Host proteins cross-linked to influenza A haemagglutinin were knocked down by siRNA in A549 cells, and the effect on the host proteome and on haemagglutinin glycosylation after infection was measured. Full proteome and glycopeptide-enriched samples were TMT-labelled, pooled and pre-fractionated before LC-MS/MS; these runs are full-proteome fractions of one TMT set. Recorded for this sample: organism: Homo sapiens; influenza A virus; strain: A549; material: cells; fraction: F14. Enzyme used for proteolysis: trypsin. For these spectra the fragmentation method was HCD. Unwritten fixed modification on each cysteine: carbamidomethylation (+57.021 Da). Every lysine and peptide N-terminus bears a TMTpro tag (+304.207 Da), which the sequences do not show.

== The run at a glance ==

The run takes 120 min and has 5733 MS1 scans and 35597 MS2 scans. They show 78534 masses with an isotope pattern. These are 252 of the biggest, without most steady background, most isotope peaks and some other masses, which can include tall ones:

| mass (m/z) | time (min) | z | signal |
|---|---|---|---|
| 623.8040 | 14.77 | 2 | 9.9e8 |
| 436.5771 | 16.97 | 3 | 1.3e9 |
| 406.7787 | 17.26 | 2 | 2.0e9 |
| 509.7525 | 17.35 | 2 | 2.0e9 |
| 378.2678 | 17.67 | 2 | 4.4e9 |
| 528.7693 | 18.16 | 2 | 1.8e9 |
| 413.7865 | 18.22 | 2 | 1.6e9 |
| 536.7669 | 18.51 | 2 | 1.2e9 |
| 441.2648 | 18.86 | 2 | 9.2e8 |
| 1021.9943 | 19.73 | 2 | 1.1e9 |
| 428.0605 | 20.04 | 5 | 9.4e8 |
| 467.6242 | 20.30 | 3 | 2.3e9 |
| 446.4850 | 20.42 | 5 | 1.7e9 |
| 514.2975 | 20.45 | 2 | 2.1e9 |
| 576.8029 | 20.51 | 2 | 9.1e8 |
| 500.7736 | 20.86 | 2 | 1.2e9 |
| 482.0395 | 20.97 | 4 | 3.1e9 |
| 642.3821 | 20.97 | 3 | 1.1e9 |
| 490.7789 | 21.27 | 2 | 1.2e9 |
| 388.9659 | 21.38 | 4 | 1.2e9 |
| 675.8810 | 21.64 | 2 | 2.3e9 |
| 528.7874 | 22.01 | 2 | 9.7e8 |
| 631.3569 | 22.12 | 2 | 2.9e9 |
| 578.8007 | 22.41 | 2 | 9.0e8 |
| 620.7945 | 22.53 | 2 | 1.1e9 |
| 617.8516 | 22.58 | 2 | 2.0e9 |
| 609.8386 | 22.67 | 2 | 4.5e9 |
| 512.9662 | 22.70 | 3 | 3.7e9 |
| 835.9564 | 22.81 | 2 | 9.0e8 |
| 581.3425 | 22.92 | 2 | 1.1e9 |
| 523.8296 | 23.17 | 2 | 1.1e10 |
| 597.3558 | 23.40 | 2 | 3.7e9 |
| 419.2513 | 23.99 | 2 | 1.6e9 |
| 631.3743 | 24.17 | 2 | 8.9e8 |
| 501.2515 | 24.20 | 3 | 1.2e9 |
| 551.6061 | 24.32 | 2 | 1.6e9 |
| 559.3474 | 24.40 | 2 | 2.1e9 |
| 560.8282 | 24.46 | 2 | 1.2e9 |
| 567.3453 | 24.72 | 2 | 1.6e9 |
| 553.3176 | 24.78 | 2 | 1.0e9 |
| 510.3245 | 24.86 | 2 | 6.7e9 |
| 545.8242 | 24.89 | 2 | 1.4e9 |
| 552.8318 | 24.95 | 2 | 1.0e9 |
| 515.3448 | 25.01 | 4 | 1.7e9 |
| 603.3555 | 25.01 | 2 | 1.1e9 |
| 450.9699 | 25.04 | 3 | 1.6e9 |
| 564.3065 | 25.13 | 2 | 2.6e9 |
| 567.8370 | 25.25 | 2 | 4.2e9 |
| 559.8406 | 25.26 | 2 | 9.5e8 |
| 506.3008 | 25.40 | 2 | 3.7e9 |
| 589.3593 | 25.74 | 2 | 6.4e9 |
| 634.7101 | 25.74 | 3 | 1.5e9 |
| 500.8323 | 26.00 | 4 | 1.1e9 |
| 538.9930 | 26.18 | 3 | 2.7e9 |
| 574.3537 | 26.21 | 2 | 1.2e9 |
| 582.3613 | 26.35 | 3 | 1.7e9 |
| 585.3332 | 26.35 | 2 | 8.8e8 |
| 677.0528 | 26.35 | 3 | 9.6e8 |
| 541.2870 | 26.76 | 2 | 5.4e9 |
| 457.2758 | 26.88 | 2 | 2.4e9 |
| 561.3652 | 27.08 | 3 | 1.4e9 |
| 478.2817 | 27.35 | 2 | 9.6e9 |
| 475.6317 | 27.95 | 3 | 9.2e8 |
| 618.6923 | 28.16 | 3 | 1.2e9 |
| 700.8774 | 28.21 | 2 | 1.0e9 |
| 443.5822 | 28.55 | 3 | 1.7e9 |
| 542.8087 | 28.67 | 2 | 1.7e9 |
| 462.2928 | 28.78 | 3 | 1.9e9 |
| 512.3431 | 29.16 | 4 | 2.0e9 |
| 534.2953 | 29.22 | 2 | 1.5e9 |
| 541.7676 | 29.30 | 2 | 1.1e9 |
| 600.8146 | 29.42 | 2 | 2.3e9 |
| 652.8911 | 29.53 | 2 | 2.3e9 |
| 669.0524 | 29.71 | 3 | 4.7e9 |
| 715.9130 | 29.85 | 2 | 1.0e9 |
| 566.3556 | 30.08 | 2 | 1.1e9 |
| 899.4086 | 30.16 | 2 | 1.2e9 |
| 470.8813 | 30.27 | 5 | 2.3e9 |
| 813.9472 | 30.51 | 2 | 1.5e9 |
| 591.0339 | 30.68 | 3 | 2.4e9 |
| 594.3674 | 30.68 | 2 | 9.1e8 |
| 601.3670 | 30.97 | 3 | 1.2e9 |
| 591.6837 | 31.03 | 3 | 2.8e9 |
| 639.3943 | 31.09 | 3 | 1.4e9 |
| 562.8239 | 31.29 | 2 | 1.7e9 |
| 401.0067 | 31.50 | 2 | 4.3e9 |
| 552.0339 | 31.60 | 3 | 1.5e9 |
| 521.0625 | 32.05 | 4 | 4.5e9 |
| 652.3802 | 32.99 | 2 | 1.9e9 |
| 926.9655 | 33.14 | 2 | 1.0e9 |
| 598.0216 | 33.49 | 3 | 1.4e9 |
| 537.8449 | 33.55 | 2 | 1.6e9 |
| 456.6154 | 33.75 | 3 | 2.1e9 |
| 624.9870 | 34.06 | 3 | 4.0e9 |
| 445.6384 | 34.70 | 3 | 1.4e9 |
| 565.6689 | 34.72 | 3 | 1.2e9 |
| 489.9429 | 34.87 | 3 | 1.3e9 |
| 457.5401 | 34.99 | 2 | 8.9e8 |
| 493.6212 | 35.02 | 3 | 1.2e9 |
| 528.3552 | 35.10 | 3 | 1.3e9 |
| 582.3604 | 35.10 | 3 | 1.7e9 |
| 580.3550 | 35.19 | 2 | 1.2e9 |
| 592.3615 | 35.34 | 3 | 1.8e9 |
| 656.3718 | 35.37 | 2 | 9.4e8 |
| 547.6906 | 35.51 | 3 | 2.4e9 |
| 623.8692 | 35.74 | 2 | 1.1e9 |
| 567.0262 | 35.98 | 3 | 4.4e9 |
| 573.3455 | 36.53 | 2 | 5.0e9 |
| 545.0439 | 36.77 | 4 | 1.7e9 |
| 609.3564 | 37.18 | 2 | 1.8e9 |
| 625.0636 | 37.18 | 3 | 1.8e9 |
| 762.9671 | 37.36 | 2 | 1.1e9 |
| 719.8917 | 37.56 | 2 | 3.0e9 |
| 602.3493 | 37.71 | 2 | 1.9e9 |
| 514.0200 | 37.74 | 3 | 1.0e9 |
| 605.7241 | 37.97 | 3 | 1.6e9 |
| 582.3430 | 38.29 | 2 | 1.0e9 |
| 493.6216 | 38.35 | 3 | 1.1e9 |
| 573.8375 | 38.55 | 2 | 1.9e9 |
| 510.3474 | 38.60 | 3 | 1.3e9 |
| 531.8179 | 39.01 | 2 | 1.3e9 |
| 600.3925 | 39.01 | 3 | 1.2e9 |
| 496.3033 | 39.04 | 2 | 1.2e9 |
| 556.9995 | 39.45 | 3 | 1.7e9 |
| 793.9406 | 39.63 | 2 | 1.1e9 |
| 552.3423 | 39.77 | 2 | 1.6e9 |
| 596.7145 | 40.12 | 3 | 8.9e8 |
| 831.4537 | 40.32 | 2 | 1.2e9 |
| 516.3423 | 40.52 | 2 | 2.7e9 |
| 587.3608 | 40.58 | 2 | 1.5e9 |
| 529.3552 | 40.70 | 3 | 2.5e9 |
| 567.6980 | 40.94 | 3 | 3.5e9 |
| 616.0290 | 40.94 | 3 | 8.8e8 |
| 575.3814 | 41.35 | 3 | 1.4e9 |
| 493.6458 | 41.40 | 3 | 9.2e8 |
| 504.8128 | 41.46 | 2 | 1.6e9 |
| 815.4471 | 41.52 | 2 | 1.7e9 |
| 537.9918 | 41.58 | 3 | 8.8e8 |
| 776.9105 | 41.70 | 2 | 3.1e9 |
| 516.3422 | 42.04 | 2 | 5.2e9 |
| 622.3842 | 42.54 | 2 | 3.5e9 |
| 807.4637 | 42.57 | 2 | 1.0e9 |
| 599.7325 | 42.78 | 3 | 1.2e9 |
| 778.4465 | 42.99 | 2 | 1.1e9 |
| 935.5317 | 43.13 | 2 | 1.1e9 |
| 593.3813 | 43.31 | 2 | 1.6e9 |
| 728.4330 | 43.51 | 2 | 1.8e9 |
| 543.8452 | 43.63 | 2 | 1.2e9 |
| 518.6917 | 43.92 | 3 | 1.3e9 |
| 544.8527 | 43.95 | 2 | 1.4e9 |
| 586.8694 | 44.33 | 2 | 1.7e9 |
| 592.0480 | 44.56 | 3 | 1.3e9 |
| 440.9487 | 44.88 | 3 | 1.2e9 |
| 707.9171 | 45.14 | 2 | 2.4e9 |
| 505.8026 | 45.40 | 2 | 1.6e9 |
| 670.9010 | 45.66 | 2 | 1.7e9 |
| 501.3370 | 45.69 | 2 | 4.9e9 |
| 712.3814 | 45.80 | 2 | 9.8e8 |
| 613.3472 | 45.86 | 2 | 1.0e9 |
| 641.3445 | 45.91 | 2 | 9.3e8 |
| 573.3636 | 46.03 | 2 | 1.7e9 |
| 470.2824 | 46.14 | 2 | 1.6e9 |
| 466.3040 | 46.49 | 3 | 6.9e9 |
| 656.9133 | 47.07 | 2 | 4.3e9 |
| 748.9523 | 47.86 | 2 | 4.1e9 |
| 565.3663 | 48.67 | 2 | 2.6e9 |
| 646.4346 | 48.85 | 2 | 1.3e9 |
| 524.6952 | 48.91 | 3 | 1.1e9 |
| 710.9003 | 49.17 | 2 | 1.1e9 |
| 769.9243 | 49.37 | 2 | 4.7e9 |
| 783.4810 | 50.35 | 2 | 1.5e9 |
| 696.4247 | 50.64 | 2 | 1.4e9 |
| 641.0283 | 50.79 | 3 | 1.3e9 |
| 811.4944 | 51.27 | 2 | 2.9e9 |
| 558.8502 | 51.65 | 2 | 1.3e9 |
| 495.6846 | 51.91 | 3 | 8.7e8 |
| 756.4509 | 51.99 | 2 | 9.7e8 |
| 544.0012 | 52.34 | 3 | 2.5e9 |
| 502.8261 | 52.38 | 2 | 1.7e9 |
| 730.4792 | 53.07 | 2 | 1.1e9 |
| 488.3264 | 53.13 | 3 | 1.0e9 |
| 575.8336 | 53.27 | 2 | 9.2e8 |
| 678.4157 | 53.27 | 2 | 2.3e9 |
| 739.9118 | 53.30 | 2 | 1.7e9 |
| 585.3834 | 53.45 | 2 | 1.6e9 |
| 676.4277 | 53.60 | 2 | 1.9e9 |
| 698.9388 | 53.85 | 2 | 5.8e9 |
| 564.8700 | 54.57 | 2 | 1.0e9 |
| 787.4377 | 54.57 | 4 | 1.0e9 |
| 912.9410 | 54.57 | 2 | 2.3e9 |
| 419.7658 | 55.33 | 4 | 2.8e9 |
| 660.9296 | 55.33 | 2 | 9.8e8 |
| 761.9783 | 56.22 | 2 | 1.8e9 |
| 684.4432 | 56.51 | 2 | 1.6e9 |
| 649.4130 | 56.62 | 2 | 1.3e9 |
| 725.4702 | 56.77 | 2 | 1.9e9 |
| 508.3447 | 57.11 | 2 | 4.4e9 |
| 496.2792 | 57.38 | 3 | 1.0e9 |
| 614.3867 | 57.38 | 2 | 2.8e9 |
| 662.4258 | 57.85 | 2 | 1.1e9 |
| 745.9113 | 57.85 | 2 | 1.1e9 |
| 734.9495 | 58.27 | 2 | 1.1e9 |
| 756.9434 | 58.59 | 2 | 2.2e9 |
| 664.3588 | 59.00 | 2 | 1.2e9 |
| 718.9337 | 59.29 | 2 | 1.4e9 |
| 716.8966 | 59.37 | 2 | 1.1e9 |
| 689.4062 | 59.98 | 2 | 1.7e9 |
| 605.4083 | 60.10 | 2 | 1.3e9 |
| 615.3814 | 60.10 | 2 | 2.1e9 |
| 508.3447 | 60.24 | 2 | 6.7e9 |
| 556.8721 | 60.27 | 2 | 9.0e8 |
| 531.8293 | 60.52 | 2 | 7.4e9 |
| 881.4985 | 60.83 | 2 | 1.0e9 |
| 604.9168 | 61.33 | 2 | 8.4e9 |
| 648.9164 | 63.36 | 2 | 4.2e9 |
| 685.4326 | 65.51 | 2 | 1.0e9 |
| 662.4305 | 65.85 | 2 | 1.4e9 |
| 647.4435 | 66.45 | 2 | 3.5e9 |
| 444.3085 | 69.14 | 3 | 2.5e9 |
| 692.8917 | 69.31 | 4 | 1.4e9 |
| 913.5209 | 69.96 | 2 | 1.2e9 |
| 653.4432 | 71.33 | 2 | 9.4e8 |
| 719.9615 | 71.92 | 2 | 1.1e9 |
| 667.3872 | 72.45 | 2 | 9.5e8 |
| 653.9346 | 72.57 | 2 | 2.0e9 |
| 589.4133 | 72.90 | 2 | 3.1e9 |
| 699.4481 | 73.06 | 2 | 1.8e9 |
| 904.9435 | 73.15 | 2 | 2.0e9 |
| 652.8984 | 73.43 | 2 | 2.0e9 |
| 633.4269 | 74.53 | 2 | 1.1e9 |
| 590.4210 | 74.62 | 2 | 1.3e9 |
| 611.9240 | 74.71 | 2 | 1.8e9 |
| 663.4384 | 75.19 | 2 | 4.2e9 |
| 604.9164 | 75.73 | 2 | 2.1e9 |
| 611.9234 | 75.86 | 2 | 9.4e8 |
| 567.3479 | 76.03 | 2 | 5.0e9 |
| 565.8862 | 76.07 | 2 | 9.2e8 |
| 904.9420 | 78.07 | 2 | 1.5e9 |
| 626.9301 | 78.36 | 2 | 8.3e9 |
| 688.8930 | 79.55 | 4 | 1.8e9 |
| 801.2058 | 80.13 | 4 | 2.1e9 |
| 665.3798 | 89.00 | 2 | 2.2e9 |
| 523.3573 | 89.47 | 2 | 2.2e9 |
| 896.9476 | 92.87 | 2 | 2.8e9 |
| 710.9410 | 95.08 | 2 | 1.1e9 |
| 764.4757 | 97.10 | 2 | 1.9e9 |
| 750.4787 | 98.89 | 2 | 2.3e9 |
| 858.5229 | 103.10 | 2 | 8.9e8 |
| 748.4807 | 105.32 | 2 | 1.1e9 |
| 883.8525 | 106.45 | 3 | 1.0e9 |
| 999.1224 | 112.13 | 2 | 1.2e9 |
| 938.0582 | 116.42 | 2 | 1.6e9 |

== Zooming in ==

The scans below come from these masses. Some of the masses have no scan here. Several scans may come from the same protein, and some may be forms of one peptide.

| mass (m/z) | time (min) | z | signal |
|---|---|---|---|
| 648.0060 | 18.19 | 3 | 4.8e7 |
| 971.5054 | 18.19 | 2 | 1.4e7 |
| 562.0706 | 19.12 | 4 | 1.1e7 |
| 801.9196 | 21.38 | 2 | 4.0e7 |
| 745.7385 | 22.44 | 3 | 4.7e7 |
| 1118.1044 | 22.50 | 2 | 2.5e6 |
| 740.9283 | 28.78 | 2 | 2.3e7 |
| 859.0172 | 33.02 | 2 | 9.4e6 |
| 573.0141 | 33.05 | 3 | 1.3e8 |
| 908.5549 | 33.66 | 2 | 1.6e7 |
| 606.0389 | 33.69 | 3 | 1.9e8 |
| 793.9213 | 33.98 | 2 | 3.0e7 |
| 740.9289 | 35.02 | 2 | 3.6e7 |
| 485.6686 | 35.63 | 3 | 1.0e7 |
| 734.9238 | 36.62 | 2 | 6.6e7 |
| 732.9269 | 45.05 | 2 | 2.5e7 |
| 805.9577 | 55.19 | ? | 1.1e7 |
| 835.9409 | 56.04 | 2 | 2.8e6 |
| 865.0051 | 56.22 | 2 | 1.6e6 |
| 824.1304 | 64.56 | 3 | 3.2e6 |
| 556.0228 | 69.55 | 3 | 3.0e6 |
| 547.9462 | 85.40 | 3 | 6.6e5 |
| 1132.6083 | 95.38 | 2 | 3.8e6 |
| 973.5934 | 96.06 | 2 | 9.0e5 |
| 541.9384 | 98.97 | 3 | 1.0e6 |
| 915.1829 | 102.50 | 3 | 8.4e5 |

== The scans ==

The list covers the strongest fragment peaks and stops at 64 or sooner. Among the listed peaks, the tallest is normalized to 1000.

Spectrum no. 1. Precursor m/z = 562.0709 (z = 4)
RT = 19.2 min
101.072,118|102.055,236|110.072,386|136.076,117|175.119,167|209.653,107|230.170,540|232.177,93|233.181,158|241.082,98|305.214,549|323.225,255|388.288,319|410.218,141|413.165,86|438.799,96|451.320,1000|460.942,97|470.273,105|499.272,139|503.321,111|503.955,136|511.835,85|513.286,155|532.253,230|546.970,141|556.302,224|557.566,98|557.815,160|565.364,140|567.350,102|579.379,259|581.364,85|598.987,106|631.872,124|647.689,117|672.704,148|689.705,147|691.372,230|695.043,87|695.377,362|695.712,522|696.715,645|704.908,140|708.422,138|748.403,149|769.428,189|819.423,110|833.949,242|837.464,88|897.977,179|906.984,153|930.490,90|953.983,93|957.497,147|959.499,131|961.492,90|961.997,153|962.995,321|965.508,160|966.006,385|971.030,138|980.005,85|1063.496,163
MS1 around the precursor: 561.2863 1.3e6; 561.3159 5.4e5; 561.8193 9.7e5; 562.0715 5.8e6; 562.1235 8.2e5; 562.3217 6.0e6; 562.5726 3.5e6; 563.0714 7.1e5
Peak assignments: 101.07 (Q immonium), 102.06 (E immonium), 305.21 (whole tag), 438.80 (b2-17^2+), 451.32 (y1), 470.27 (b6^3+), 503.32 (b3-17^2+), 511.84 (b3^2+), 513.29 (b7^3+), 556.30 (b8^3+), 557.57 (parent-18^4+), 557.82 (parent-17^4+), 567.35 (b4-17^2+), 579.38 (y2), 598.99 (b9^3+), 631.87 (b5-17^2+), 704.91 (b6^2+), 708.42 (y3), 769.43 (b7^2+), 833.95 (b8^2+), 837.46 (y4), 897.98 (b9^2+)
Possible identities:
- RKEQEEEEQK, probability 70%

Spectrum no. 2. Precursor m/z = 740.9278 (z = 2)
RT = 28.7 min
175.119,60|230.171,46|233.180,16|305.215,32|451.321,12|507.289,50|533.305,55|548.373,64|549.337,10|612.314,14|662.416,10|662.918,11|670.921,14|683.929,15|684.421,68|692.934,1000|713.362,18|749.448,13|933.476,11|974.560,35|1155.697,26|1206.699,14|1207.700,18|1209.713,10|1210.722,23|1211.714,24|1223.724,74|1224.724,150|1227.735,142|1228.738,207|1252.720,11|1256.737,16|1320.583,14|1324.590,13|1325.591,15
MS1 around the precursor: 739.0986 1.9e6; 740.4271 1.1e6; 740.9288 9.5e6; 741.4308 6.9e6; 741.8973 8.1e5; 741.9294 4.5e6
Peak assignments: 305.22 (whole tag), 451.32 (y1), 507.29 (b1), 548.37 (y2), 662.42 (y3), 749.45 (y4), 933.48 (b5), 974.56 (y6)
Possible identities:
- W(+15.99)PQSNPK, probability 40%

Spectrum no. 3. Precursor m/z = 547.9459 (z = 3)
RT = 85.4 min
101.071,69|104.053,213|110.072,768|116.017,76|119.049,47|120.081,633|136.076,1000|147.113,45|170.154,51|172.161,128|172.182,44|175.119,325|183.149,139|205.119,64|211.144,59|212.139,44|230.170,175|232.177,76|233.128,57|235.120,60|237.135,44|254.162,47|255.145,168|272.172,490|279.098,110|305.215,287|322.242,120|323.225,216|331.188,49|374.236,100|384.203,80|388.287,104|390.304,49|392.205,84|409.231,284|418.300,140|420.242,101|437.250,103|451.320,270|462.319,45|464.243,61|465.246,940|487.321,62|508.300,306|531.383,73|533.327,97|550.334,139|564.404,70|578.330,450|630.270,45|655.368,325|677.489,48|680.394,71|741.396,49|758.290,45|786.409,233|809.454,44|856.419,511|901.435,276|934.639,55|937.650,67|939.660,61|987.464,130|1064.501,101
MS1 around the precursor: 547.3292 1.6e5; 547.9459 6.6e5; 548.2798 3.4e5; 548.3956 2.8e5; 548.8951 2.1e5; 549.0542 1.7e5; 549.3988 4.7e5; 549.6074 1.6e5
Peak assignments: 104.05 (M immonium), 110.07 (H immonium), 120.08 (F immonium), 136.08 (Y immonium), 175.12 (y1), 205.12 (y3^2+), 235.12 (int(HP)), 237.14 (int(VH)), 254.16 (y2-18), 255.15 (y2-17), 272.17 (y2), 279.10 (int(YD)), 305.22 (whole tag), 384.20 (int(FVH)), 392.21 (y3-17), 409.23 (y3), 437.25 (a1), 465.25 (b1), 508.30 (y4), 550.33 (a2), 578.33 (b2), 655.37 (y5), 741.40 (b3), 786.41 (y6), 856.42 (b4), 901.44 (y7), 987.46 (b5), 1064.50 (y8)
Possible identities:
- CIYDMFVHPR, probability 99%

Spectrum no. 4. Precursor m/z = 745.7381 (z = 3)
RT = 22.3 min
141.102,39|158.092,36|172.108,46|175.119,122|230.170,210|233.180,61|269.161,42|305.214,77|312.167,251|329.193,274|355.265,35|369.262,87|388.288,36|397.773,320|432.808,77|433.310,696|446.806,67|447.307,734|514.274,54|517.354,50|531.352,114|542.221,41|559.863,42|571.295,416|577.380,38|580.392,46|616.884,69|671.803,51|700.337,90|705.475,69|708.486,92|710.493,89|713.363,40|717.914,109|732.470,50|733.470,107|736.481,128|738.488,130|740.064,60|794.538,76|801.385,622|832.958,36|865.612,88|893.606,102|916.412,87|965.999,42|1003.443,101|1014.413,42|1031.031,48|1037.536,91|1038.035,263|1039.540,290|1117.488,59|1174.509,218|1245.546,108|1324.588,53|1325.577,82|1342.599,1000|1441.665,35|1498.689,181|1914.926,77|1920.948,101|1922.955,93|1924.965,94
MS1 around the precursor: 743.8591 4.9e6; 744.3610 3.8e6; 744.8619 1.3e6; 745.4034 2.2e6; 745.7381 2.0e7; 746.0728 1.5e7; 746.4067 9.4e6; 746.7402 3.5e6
Peak assignments: 158.09 (y1-17), 175.12 (y1), 305.21 (whole tag), 312.17 (y3-17), 329.19 (y3), 369.26 (b1^2+), 397.77 (b2^2+), 447.31 (b3^2+), 514.27 (y5), 531.35 (b5^2+), 542.22 (int(PAGNSD)), 559.86 (b6^2+), 571.30 (y6), 616.88 (b7^2+), 671.80 (y14^2+), 700.34 (y7), 717.91 (b9^2+), 740.06 (parent-17^3+), 794.54 (b2), 801.39 (y8), 832.96 (b11^2+), 865.61 (a3), 893.61 (b3), 916.41 (y9), 1003.44 (y10), 1117.49 (y11), 1174.51 (y12), 1245.55 (y13), 1324.59 (y14-18), 1325.58 (y14-17), 1342.60 (y14), 1441.67 (y15), 1498.69 (y16)
Possible identities:
- KGVPAGNSDTEGGQPGR, probability 99%

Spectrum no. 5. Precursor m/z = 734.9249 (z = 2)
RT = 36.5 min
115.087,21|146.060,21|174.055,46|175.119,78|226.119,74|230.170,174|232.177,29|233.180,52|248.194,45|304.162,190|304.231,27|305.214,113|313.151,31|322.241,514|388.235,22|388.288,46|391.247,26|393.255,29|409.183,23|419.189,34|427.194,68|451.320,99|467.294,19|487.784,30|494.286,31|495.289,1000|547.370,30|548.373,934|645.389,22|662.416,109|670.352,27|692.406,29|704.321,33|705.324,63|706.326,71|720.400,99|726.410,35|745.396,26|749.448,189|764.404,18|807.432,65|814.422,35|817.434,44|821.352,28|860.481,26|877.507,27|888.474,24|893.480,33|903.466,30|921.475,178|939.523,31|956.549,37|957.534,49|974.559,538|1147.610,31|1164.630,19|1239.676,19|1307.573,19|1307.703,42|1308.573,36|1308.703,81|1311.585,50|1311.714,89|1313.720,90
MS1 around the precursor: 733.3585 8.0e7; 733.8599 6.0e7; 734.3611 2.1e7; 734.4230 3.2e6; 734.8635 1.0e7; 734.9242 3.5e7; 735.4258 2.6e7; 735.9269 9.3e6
Peak assignments: 226.12 (int(PQ)), 305.21 (whole tag), 313.15 (int(PQS)), 427.19 (int(PQSN)), 451.32 (y1), 467.29 (a1), 487.78 (y6^2+), 495.29 (b1), 548.37 (y2), 645.39 (y3-17), 662.42 (y3), 692.41 (a3), 720.40 (b3), 726.41 (parent-17^2+), 749.45 (y4), 807.43 (b4), 860.48 (y5-17), 877.51 (y5), 893.48 (a5), 903.47 (b5-18), 921.48 (b5), 956.55 (y6-18), 957.53 (y6-17), 974.56 (y6)
Possible identities:
- W(+3.99)PQSNPK, probability 90%

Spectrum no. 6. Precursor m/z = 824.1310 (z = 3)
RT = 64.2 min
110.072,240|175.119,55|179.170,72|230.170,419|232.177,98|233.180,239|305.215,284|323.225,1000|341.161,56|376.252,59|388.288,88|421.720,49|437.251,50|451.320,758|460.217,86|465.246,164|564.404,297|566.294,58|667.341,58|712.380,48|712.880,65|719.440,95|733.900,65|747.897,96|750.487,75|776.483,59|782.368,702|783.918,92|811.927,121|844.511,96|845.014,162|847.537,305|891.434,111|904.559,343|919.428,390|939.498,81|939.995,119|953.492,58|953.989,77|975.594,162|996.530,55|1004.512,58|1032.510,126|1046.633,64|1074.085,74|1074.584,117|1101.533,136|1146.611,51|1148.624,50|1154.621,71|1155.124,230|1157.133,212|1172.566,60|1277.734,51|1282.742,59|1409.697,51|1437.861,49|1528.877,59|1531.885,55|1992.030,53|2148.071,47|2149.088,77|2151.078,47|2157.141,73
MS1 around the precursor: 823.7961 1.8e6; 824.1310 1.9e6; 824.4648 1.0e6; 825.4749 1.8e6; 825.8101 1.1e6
Peak assignments: -
Possible identities: no reliable match

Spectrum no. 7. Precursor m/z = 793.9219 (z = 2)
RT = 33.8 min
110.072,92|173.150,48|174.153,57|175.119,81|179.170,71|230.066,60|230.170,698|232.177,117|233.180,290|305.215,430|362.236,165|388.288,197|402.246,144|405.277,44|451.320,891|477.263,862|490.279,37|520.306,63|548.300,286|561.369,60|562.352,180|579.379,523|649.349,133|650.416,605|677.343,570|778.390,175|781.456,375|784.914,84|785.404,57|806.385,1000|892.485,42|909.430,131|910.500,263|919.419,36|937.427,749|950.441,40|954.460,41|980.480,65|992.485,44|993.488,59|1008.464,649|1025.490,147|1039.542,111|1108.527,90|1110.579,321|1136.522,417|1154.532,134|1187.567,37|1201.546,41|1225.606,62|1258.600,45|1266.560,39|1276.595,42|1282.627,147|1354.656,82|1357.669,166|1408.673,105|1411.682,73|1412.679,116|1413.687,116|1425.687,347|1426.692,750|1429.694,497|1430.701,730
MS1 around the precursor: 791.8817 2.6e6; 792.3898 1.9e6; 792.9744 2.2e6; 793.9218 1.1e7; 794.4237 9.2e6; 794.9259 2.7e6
Peak assignments: 305.22 (whole tag), 362.24 (b1), 451.32 (y1), 477.26 (b2), 520.31 (a3), 548.30 (b3), 561.37 (y2-18), 562.35 (y2-17), 579.38 (y2), 649.35 (a4), 650.42 (y3), 677.34 (b4), 778.39 (a5), 781.46 (y4), 784.91 (parent-18^2+), 785.40 (parent-17^2+), 806.39 (b5), 892.49 (y5-18), 909.43 (a6), 910.50 (y5), 919.42 (b6-18), 937.43 (b6), 1008.46 (b7), 1039.54 (y6), 1108.53 (a8), 1110.58 (y7), 1136.52 (b8), 1225.61 (y8)
Possible identities:
- GDAEEMAQK, probability 99%

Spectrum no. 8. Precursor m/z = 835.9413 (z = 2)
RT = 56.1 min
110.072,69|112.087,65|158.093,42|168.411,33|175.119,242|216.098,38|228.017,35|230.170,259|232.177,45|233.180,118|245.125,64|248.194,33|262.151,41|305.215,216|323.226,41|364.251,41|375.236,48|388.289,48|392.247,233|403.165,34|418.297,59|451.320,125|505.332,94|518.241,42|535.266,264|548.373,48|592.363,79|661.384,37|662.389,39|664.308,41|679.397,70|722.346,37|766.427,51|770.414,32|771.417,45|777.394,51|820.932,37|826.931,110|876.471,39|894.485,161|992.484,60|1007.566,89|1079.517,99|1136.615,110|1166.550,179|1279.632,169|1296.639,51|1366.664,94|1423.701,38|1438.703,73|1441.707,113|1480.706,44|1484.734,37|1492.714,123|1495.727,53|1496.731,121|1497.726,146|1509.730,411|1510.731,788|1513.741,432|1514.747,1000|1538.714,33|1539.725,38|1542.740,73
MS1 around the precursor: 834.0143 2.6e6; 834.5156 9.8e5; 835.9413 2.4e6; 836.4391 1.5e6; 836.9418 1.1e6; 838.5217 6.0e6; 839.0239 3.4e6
Peak assignments: 112.09 (R-17 immonium), 158.09 (y1-17), 175.12 (y1), 245.13 (y2-17), 262.15 (y2), 305.22 (whole tag), 364.25 (a1), 375.24 (y3), 392.25 (b1), 403.17 (int(LEC)), 505.33 (b2), 518.24 (y4-17), 535.27 (y4), 592.36 (b3), 661.38 (b4-18), 664.31 (y5), 679.40 (b4), 766.43 (b5), 777.39 (y6), 826.93 (parent-18^2+), 876.47 (b6-18), 894.49 (b6), 992.48 (y8), 1007.57 (b7), 1079.52 (y9), 1136.62 (b8), 1166.55 (y10), 1279.63 (y11), 1296.64 (b9)
Possible identities:
- SLSSSQLECLSR, probability 99%

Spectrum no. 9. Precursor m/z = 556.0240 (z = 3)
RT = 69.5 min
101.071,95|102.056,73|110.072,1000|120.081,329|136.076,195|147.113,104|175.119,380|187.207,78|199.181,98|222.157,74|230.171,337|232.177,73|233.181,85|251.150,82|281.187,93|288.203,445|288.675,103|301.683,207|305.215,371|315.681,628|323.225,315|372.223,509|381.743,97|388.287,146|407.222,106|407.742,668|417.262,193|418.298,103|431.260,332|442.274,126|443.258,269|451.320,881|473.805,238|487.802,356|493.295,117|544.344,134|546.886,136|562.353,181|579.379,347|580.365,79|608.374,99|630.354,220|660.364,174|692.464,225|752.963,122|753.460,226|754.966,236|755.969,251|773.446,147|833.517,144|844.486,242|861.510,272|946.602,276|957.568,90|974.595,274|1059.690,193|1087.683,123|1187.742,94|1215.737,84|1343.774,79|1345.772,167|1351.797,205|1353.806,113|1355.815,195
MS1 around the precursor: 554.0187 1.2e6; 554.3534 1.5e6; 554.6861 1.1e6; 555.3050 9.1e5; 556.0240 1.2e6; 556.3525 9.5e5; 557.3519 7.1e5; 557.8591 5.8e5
Peak assignments: 101.07 (Q immonium), 288.68 (b2^2+), 305.22 (whole tag), 431.26 (b5^2+), 451.32 (y1), 487.80 (b6^2+), 544.34 (b7^2+), 562.35 (y2-17), 579.38 (y2), 608.37 (b8^2+), 660.36 (b3-17), 692.46 (y3), 773.45 (b4-17), 833.52 (a5), 844.49 (b5-17), 861.51 (b5), 946.60 (a6), 957.57 (b6-17), 974.60 (b6), 1059.69 (a7), 1087.68 (b7), 1187.74 (y8-18), 1215.74 (b8)
Possible identities:
- RDTLALLQK, probability 98%

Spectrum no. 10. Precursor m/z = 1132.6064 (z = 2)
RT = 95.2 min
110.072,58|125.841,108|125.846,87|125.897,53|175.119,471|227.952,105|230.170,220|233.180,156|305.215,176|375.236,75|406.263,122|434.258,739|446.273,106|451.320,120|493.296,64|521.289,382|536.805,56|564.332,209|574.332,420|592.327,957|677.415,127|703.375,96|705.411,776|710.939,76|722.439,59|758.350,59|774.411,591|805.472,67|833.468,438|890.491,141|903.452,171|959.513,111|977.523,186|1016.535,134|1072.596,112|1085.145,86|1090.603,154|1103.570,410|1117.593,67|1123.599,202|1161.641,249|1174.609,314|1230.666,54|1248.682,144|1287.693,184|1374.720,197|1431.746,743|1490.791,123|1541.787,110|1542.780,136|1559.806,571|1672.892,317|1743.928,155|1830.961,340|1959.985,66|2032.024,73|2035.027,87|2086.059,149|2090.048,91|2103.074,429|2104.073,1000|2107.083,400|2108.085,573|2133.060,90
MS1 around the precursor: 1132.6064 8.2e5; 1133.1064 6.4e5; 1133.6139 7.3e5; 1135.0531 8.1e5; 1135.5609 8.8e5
Peak assignments: 175.12 (y1), 305.22 (whole tag), 375.24 (y3), 406.26 (a1), 434.26 (b1), 446.27 (y4), 493.30 (a2), 521.29 (b2), 564.33 (a3), 574.33 (y5), 592.33 (b3), 677.42 (a4), 703.38 (y6), 705.41 (b4), 774.41 (y7), 805.47 (a5), 833.47 (b5), 890.49 (b6), 903.45 (y8), 959.51 (b7-18), 977.52 (b7), 1016.54 (y9), 1072.60 (b8-18), 1090.60 (b8), 1103.57 (y10), 1123.60 (parent-18^2+), 1161.64 (b9), 1174.61 (y11), 1230.67 (b10-18), 1248.68 (b10), 1287.69 (y12), 1374.72 (y13), 1431.75 (y14), 1541.79 (y15-18), 1542.78 (y15-17), 1559.81 (y15), 1672.89 (y16), 1743.93 (y17), 1830.96 (y18), 1959.99 (b17-17)
Possible identities:
- ESAIQGSLASLEAEQASIR, probability 99%

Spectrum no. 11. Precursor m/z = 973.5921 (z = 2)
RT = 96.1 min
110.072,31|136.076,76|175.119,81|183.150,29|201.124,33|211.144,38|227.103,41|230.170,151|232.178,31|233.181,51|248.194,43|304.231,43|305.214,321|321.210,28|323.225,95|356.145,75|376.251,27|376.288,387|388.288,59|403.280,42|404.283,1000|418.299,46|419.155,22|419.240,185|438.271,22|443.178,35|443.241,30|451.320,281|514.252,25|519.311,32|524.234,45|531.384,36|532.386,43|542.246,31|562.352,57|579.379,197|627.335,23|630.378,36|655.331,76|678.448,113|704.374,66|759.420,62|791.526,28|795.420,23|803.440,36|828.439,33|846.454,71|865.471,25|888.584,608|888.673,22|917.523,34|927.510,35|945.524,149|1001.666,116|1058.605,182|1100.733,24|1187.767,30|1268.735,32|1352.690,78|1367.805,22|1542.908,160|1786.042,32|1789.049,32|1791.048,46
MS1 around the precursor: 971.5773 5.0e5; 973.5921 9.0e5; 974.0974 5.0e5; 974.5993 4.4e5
Peak assignments: 183.15 (int(LP-28)), 211.14 (int(LP)), 227.10 (int(PE)), 305.21 (whole tag), 356.15 (int(PEE)), 376.29 (a1), 404.28 (b1), 438.27 (int(PLVQ)), 443.18 (int(PEES)), 451.32 (y1), 542.25 (int(PEESV)), 562.35 (y2-17), 579.38 (y2), 630.38 (b3), 655.33 (int(PEESVL)), 678.45 (y3), 759.42 (b4), 791.53 (y4), 828.44 (b5-18), 846.45 (b5), 888.58 (y5), 917.52 (a6), 927.51 (b6-18), 945.52 (b6), 1001.67 (y6), 1058.61 (b7), 1100.73 (y7), 1187.77 (y8), 1268.74 (b9), 1367.81 (b10), 1542.91 (y11)
Possible identities:
- VPEESVLPLVQK, probability 99%

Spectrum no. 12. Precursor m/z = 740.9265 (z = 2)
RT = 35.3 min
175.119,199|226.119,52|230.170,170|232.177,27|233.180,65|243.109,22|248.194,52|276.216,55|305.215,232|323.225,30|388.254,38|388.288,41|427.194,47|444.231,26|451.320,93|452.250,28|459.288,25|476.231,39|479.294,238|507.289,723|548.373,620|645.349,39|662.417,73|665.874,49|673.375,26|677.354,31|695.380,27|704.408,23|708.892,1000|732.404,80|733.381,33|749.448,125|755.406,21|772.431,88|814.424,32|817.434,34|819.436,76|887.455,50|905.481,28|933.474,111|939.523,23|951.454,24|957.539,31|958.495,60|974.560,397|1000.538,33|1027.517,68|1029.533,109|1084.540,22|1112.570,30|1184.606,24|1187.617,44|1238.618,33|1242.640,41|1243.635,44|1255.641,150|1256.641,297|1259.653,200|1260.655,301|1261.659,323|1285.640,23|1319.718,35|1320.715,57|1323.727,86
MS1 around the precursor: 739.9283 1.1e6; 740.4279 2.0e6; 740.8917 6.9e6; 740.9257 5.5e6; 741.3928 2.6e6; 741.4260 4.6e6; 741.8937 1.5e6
Relative to scan 5, the neutral mass is about 12.00 Da heavier. The peaks in common include scan 5's y1, y2, y3, y4 and y6. Shifted by that mass: scan 5's b1 to 507.29, b3 to 732.40, b4 to 819.44, b5 to 933.47.
Peak assignments: 305.22 (whole tag), 427.19 (int(PQSN)), 451.32 (y1), 479.29 (a1), 507.29 (b1), 548.37 (y2), 662.42 (y3), 704.41 (a3), 732.40 (b3), 749.45 (y4), 819.44 (b4), 905.48 (a5), 933.47 (b5), 957.54 (y6-17), 974.56 (y6)
Possible identities:
- W(+15.99)PQSNPK, probability 90%

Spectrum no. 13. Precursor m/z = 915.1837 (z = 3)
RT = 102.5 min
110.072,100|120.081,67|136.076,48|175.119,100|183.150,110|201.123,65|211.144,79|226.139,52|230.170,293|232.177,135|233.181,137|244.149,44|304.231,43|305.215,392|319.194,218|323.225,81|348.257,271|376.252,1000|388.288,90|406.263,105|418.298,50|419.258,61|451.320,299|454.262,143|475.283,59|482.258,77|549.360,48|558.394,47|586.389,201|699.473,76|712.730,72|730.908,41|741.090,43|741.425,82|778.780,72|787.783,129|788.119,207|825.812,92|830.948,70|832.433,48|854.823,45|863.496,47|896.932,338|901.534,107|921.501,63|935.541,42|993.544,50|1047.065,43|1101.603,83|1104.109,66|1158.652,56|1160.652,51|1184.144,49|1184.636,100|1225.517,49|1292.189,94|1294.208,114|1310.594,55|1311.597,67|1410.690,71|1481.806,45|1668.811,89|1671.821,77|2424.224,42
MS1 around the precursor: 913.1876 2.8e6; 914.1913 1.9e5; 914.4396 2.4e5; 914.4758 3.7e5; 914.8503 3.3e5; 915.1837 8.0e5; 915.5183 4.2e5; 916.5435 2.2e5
Peak assignments: -
Possible identities: no confident match

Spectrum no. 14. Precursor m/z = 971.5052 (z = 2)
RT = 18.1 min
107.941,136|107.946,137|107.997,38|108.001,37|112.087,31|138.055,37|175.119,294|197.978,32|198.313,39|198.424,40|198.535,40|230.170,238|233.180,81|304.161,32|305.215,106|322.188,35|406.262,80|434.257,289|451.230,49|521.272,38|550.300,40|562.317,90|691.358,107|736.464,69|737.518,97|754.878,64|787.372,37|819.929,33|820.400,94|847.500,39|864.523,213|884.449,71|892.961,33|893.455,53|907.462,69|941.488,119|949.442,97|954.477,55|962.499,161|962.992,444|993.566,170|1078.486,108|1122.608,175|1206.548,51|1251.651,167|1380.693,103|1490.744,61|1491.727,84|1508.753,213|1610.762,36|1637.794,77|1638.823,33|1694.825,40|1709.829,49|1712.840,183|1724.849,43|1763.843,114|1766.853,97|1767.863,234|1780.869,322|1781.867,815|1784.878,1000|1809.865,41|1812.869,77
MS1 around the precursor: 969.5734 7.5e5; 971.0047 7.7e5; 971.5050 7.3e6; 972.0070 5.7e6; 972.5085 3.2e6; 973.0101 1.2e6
Peak assignments: 112.09 (R-17 immonium), 175.12 (y1), 304.16 (y2), 305.22 (whole tag), 406.26 (a1), 434.26 (b1), 562.32 (b2), 691.36 (b3), 736.46 (y3), 754.88 (y9^2+), 819.93 (b8^2+), 820.40 (b4), 847.50 (y4-17), 864.52 (y4), 884.45 (b9^2+), 949.44 (b5), 962.50 (parent-18^2+), 962.99 (parent-17^2+), 993.57 (y5), 1078.49 (b6), 1122.61 (y6), 1206.55 (b7), 1251.65 (y7), 1380.69 (y8), 1490.74 (y9-18), 1491.73 (y9-17), 1508.75 (y9)
Possible identities:
- EQEEEEQKER, probability 99%

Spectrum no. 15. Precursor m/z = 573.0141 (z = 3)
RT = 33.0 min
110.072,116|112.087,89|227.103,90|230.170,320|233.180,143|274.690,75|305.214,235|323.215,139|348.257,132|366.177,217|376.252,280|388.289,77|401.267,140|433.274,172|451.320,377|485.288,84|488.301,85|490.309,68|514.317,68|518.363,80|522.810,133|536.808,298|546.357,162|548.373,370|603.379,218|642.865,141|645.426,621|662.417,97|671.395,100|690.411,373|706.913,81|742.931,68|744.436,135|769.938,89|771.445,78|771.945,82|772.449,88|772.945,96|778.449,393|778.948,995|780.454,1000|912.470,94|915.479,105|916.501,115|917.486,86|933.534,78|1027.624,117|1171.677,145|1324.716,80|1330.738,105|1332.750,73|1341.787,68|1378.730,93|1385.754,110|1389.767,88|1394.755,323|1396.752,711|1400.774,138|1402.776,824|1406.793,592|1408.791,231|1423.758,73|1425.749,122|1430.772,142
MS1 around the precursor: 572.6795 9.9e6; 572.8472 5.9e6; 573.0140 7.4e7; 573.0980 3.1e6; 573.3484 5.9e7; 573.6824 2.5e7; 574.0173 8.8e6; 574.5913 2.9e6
Peak assignments: 112.09 (R-17 immonium), 274.69 (y2^2+), 305.21 (whole tag), 323.22 (y3^2+), 348.26 (a1), 376.25 (b1), 401.27 (y4^2+), 433.27 (b2), 451.32 (y1), 514.32 (y6^2+), 518.36 (a3), 536.81 (b8^2+), 546.36 (b3), 548.37 (y2), 603.38 (b4), 645.43 (y3), 662.42 (a5), 671.40 (y10^2+), 690.41 (b5), 916.50 (b7), 1027.62 (y6), 1171.68 (y8), 1341.79 (y10)
Possible identities:
- AGLGSPERPPK, probability 99%

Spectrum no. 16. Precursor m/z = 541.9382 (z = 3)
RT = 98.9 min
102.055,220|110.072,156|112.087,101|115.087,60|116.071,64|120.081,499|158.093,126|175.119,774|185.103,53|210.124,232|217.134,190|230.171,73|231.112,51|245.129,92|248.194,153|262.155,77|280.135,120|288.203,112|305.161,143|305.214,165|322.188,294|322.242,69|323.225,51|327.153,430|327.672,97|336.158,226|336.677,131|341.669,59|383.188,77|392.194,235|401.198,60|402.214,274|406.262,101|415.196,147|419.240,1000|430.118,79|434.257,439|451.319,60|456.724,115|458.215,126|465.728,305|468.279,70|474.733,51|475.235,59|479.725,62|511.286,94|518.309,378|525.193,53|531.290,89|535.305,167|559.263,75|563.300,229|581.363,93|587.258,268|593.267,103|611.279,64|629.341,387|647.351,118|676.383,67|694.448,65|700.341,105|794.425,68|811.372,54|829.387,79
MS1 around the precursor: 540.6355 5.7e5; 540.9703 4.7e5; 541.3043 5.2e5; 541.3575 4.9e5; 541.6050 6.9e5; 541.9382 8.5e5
Peak assignments: -
Possible identities: not identified

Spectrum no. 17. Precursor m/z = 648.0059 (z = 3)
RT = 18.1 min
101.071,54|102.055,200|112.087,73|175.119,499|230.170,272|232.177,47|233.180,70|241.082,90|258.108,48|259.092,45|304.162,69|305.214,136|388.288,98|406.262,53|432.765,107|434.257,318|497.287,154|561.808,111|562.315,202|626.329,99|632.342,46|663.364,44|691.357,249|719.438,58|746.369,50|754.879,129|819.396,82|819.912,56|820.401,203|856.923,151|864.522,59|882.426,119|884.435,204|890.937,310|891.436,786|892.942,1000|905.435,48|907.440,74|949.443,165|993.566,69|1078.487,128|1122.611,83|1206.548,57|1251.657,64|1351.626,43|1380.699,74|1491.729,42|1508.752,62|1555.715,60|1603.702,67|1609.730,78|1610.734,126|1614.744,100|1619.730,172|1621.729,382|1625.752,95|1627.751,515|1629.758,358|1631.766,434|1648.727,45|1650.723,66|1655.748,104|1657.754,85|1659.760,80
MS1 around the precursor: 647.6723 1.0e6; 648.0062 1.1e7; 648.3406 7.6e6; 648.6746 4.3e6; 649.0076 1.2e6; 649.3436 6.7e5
The same neutral mass as scan 14, in a different charge state and at about the same time. Shared peaks include that scan's y2, y4, y5, y6, y7, y8, y9 and y9^2+.
Peak assignments: 101.07 (Q immonium), 102.06 (E immonium), 112.09 (R-17 immonium), 175.12 (y1), 304.16 (y2), 305.21 (whole tag), 406.26 (a1), 432.77 (y4^2+), 434.26 (b1), 497.29 (y5^2+), 561.81 (y6^2+), 562.32 (b2), 626.33 (y7^2+), 663.36 (a3), 691.36 (b3), 719.44 (y3-17), 746.37 (y9-17^2+), 754.88 (y9^2+), 820.40 (b4), 864.52 (y4), 949.44 (b5), 993.57 (y5), 1078.49 (b6), 1122.61 (y6), 1206.55 (b7), 1251.66 (y7), 1380.70 (y8), 1491.73 (y9-17), 1508.75 (y9)
Possible identities:
- EQEEEEQKER, probability 99%

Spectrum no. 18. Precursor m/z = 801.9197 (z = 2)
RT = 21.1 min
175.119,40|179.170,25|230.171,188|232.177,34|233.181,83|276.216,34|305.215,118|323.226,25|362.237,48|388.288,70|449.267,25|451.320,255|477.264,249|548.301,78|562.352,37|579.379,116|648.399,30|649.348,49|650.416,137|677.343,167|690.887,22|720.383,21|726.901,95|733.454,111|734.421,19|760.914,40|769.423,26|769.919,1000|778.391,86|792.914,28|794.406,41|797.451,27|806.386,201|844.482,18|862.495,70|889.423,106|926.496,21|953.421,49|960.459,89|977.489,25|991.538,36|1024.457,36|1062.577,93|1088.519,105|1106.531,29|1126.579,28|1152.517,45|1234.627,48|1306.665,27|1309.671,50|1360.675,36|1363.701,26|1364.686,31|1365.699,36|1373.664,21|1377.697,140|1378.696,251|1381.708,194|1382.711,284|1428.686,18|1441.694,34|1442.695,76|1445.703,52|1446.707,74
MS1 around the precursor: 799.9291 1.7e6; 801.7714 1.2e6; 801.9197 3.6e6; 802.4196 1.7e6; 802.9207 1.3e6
Compared with scan 7, the neutral mass is about 16.00 Da heavier. Shared peaks include scan 7's b1, b2, b3, b4, b5, y1, y2 and y3. Shifted by that mass: scan 7's b6 to 953.42, b7 to 1024.46, b8 to 1152.52, y4 to 797.45, y5 to 926.50.
Peak assignments: 305.22 (whole tag), 362.24 (b1), 449.27 (a2), 451.32 (y1), 477.26 (b2), 548.30 (b3), 562.35 (y2-17), 579.38 (y2), 649.35 (a4), 650.42 (y3), 677.34 (b4), 733.45 (y4-64), 769.92 (parent-64^2+), 778.39 (a5), 792.91 (parent-18^2+), 797.45 (y4), 806.39 (b5), 862.50 (y5-64), 889.42 (b6-64), 926.50 (y5), 953.42 (b6), 960.46 (b7-64), 991.54 (y6-64), 1024.46 (b7), 1062.58 (y7-64), 1088.52 (b8-64), 1126.58 (y7), 1152.52 (b8)
Possible identities:
- GDAEEM(+15.99)AQK, probability 99%

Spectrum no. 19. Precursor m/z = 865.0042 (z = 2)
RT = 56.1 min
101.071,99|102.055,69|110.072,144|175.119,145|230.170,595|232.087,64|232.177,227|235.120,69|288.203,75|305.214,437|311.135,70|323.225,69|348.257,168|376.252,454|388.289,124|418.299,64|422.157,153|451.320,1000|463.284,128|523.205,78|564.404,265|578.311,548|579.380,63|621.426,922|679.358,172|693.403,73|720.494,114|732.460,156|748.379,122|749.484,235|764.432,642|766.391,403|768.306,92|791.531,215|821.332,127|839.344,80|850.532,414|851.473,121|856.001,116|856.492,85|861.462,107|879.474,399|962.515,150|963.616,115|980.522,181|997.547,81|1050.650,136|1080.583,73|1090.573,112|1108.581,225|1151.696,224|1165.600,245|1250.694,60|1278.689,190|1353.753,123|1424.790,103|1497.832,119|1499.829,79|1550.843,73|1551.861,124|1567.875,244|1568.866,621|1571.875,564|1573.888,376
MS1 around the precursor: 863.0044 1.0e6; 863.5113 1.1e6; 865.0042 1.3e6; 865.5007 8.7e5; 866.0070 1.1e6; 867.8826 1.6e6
Peak assignments: 101.07 (Q immonium), 305.21 (whole tag), 348.26 (a1), 376.25 (b1), 451.32 (y1), 463.28 (b2), 564.40 (y2), 578.31 (b3), 621.43 (y3), 679.36 (b4), 732.46 (y4-17), 748.38 (b5-18), 749.48 (y4), 766.39 (b5), 850.53 (y5), 856.00 (parent-18^2+), 856.49 (parent-17^2+), 861.46 (b6-18), 879.47 (b6), 962.52 (b7-18), 963.62 (y6), 980.52 (b7), 1050.65 (y7), 1080.58 (a8), 1090.57 (b8-18), 1108.58 (b8), 1151.70 (y8), 1165.60 (b9), 1250.69 (a10), 1278.69 (b10), 1353.75 (y10)
Possible identities:
- ASDTSLTQGLK, probability 99%

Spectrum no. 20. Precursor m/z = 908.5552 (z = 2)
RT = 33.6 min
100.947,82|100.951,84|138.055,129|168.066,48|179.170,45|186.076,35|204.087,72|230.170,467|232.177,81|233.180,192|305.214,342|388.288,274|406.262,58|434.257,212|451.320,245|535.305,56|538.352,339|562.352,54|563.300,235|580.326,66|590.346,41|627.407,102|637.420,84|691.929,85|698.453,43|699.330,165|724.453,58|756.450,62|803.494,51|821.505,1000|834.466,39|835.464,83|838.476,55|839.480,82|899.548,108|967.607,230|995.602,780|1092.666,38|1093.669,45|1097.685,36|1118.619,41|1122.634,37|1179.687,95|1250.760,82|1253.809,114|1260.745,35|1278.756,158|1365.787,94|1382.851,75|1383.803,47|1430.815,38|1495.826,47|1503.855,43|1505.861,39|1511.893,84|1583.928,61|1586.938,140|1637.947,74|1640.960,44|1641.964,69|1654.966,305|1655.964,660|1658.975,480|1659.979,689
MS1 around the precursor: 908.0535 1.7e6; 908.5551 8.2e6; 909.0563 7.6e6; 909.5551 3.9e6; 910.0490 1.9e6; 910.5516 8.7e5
Peak assignments: 305.21 (whole tag), 406.26 (a1), 434.26 (b1), 451.32 (y1), 535.31 (a2), 538.35 (y2), 562.35 (int(EK)), 563.30 (b2), 590.35 (b5^2+), 627.41 (y6^2+), 637.42 (y3), 691.93 (y7^2+), 724.45 (y4), 803.49 (y5-18), 821.51 (y5), 899.55 (parent-18^2+), 967.61 (a3), 995.60 (b3), 1179.69 (b5), 1250.76 (a6), 1253.81 (y6), 1260.75 (b6-18), 1278.76 (b6), 1365.79 (b7), 1382.85 (y7)
Possible identities:
- EEKPSVSK, probability 99%

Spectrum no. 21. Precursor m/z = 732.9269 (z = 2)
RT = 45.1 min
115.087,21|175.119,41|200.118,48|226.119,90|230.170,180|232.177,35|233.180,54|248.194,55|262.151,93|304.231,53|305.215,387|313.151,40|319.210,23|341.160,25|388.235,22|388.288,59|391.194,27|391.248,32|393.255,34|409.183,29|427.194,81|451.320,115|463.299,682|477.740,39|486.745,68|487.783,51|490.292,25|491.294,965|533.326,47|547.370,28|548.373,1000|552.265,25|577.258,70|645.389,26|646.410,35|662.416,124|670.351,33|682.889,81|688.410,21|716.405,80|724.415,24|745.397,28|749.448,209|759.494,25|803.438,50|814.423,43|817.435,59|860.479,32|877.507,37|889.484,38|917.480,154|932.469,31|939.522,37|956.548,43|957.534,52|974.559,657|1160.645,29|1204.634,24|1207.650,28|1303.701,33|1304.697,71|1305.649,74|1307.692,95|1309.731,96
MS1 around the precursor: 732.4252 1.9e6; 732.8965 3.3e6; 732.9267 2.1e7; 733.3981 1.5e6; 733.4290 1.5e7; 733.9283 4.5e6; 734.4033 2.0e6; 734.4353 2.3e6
Compared with scan 5, this peptide measures about 4.00 Da lighter. Shared peaks include scan 5's y1, y2, y3, y4, y5, y6 and y6^2+. Shifted by that mass: scan 5's b1 to 491.29, b3 to 716.41, b4 to 803.44, b5 to 917.48.
Peak assignments: 226.12 (int(PQ)), 305.22 (whole tag), 313.15 (int(PQS)), 427.19 (int(PQSN)), 451.32 (y1), 463.30 (a1), 487.78 (y6^2+), 491.29 (b1), 548.37 (y2), 645.39 (y3-17), 662.42 (y3), 688.41 (a3), 716.41 (b3), 724.42 (parent-17^2+), 749.45 (y4), 803.44 (b4), 860.48 (y5-17), 877.51 (y5), 889.48 (a5), 917.48 (b5), 956.55 (y6-18), 957.53 (y6-17), 974.56 (y6)
Possible identities:
- WPQSNPK, probability 99%

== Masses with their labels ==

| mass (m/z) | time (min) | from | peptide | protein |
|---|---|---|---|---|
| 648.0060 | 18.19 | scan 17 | EQEEEEQKER | ACIN1 |
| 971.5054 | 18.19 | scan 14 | EQEEEEQKER | ACIN1 |
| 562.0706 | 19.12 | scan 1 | RKEQEEEEQK (uncertain) | ACIN1, if the peptide is right |
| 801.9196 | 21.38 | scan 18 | GDAEEM(+15.99)AQK | EPB41L2 |
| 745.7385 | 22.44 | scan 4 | KGVPAGNSDTEGGQPGR | ACIN1 |
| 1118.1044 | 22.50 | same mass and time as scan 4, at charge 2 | KGVPAGNSDTEGGQPGR | ACIN1 |
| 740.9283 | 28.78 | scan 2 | W(+15.99)PQSNPK (only a guess) | ACIN1, if the peptide is right |
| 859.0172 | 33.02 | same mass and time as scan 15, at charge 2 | AGLGSPERPPK | CCDC86 |
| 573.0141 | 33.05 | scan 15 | AGLGSPERPPK | CCDC86 |
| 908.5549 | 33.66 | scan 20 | EEKPSVSK | EPB41L2 |
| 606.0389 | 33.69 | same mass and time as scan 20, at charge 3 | EEKPSVSK | EPB41L2 |
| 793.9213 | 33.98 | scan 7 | GDAEEMAQK | EPB41L2 |
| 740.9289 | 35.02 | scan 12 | W(+15.99)PQSNPK | ACIN1 |
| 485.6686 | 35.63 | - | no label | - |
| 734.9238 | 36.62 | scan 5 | W(+3.99)PQSNPK | ACIN1 |
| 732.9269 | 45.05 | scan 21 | WPQSNPK | ACIN1 |
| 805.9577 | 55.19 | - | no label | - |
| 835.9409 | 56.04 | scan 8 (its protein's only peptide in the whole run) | SLSSSQLECLSR | ZDHHC23 (rests on one peptide) |
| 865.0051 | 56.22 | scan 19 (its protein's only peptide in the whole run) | ASDTSLTQGLK | SIK1 (rests on one peptide) |
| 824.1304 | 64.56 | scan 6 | no label | - |
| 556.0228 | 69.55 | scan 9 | RDTLALLQK | CCDC86 |
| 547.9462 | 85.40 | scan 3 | CIYDMFVHPR | SETD7 |
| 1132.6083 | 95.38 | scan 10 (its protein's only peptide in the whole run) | ESAIQGSLASLEAEQASIR | FYCO1 (rests on one peptide) |
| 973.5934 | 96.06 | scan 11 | VPEESVLPLVQK | ACIN1 |
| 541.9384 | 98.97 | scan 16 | no label | - |
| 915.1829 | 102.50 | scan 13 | no label | - |

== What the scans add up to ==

- Scans 4, 5, 11, 12, 14, 17 and 21: 4 peptides of Apoptotic chromatin condensation inducer in the nucleus (ACIN1, Q9UKV3). These scans cover residues 495-506, 831-847, 1074-1080 and 1254-1263 of its 1341 residues. Scans 1 and 2 may belong here too.
- Scans 7, 18 and 20: 2 peptides of Band 4.1-like protein 2 (EPB41L2, O43491). These scans cover residues 127-135 and 145-152 of its 1005 residues.
- Scans 9 and 15: 2 peptides of Coiled-coil domain-containing protein 86 (CCDC86, Q9H6F5). These scans cover residues 54-64 and 342-350 of its 360 residues.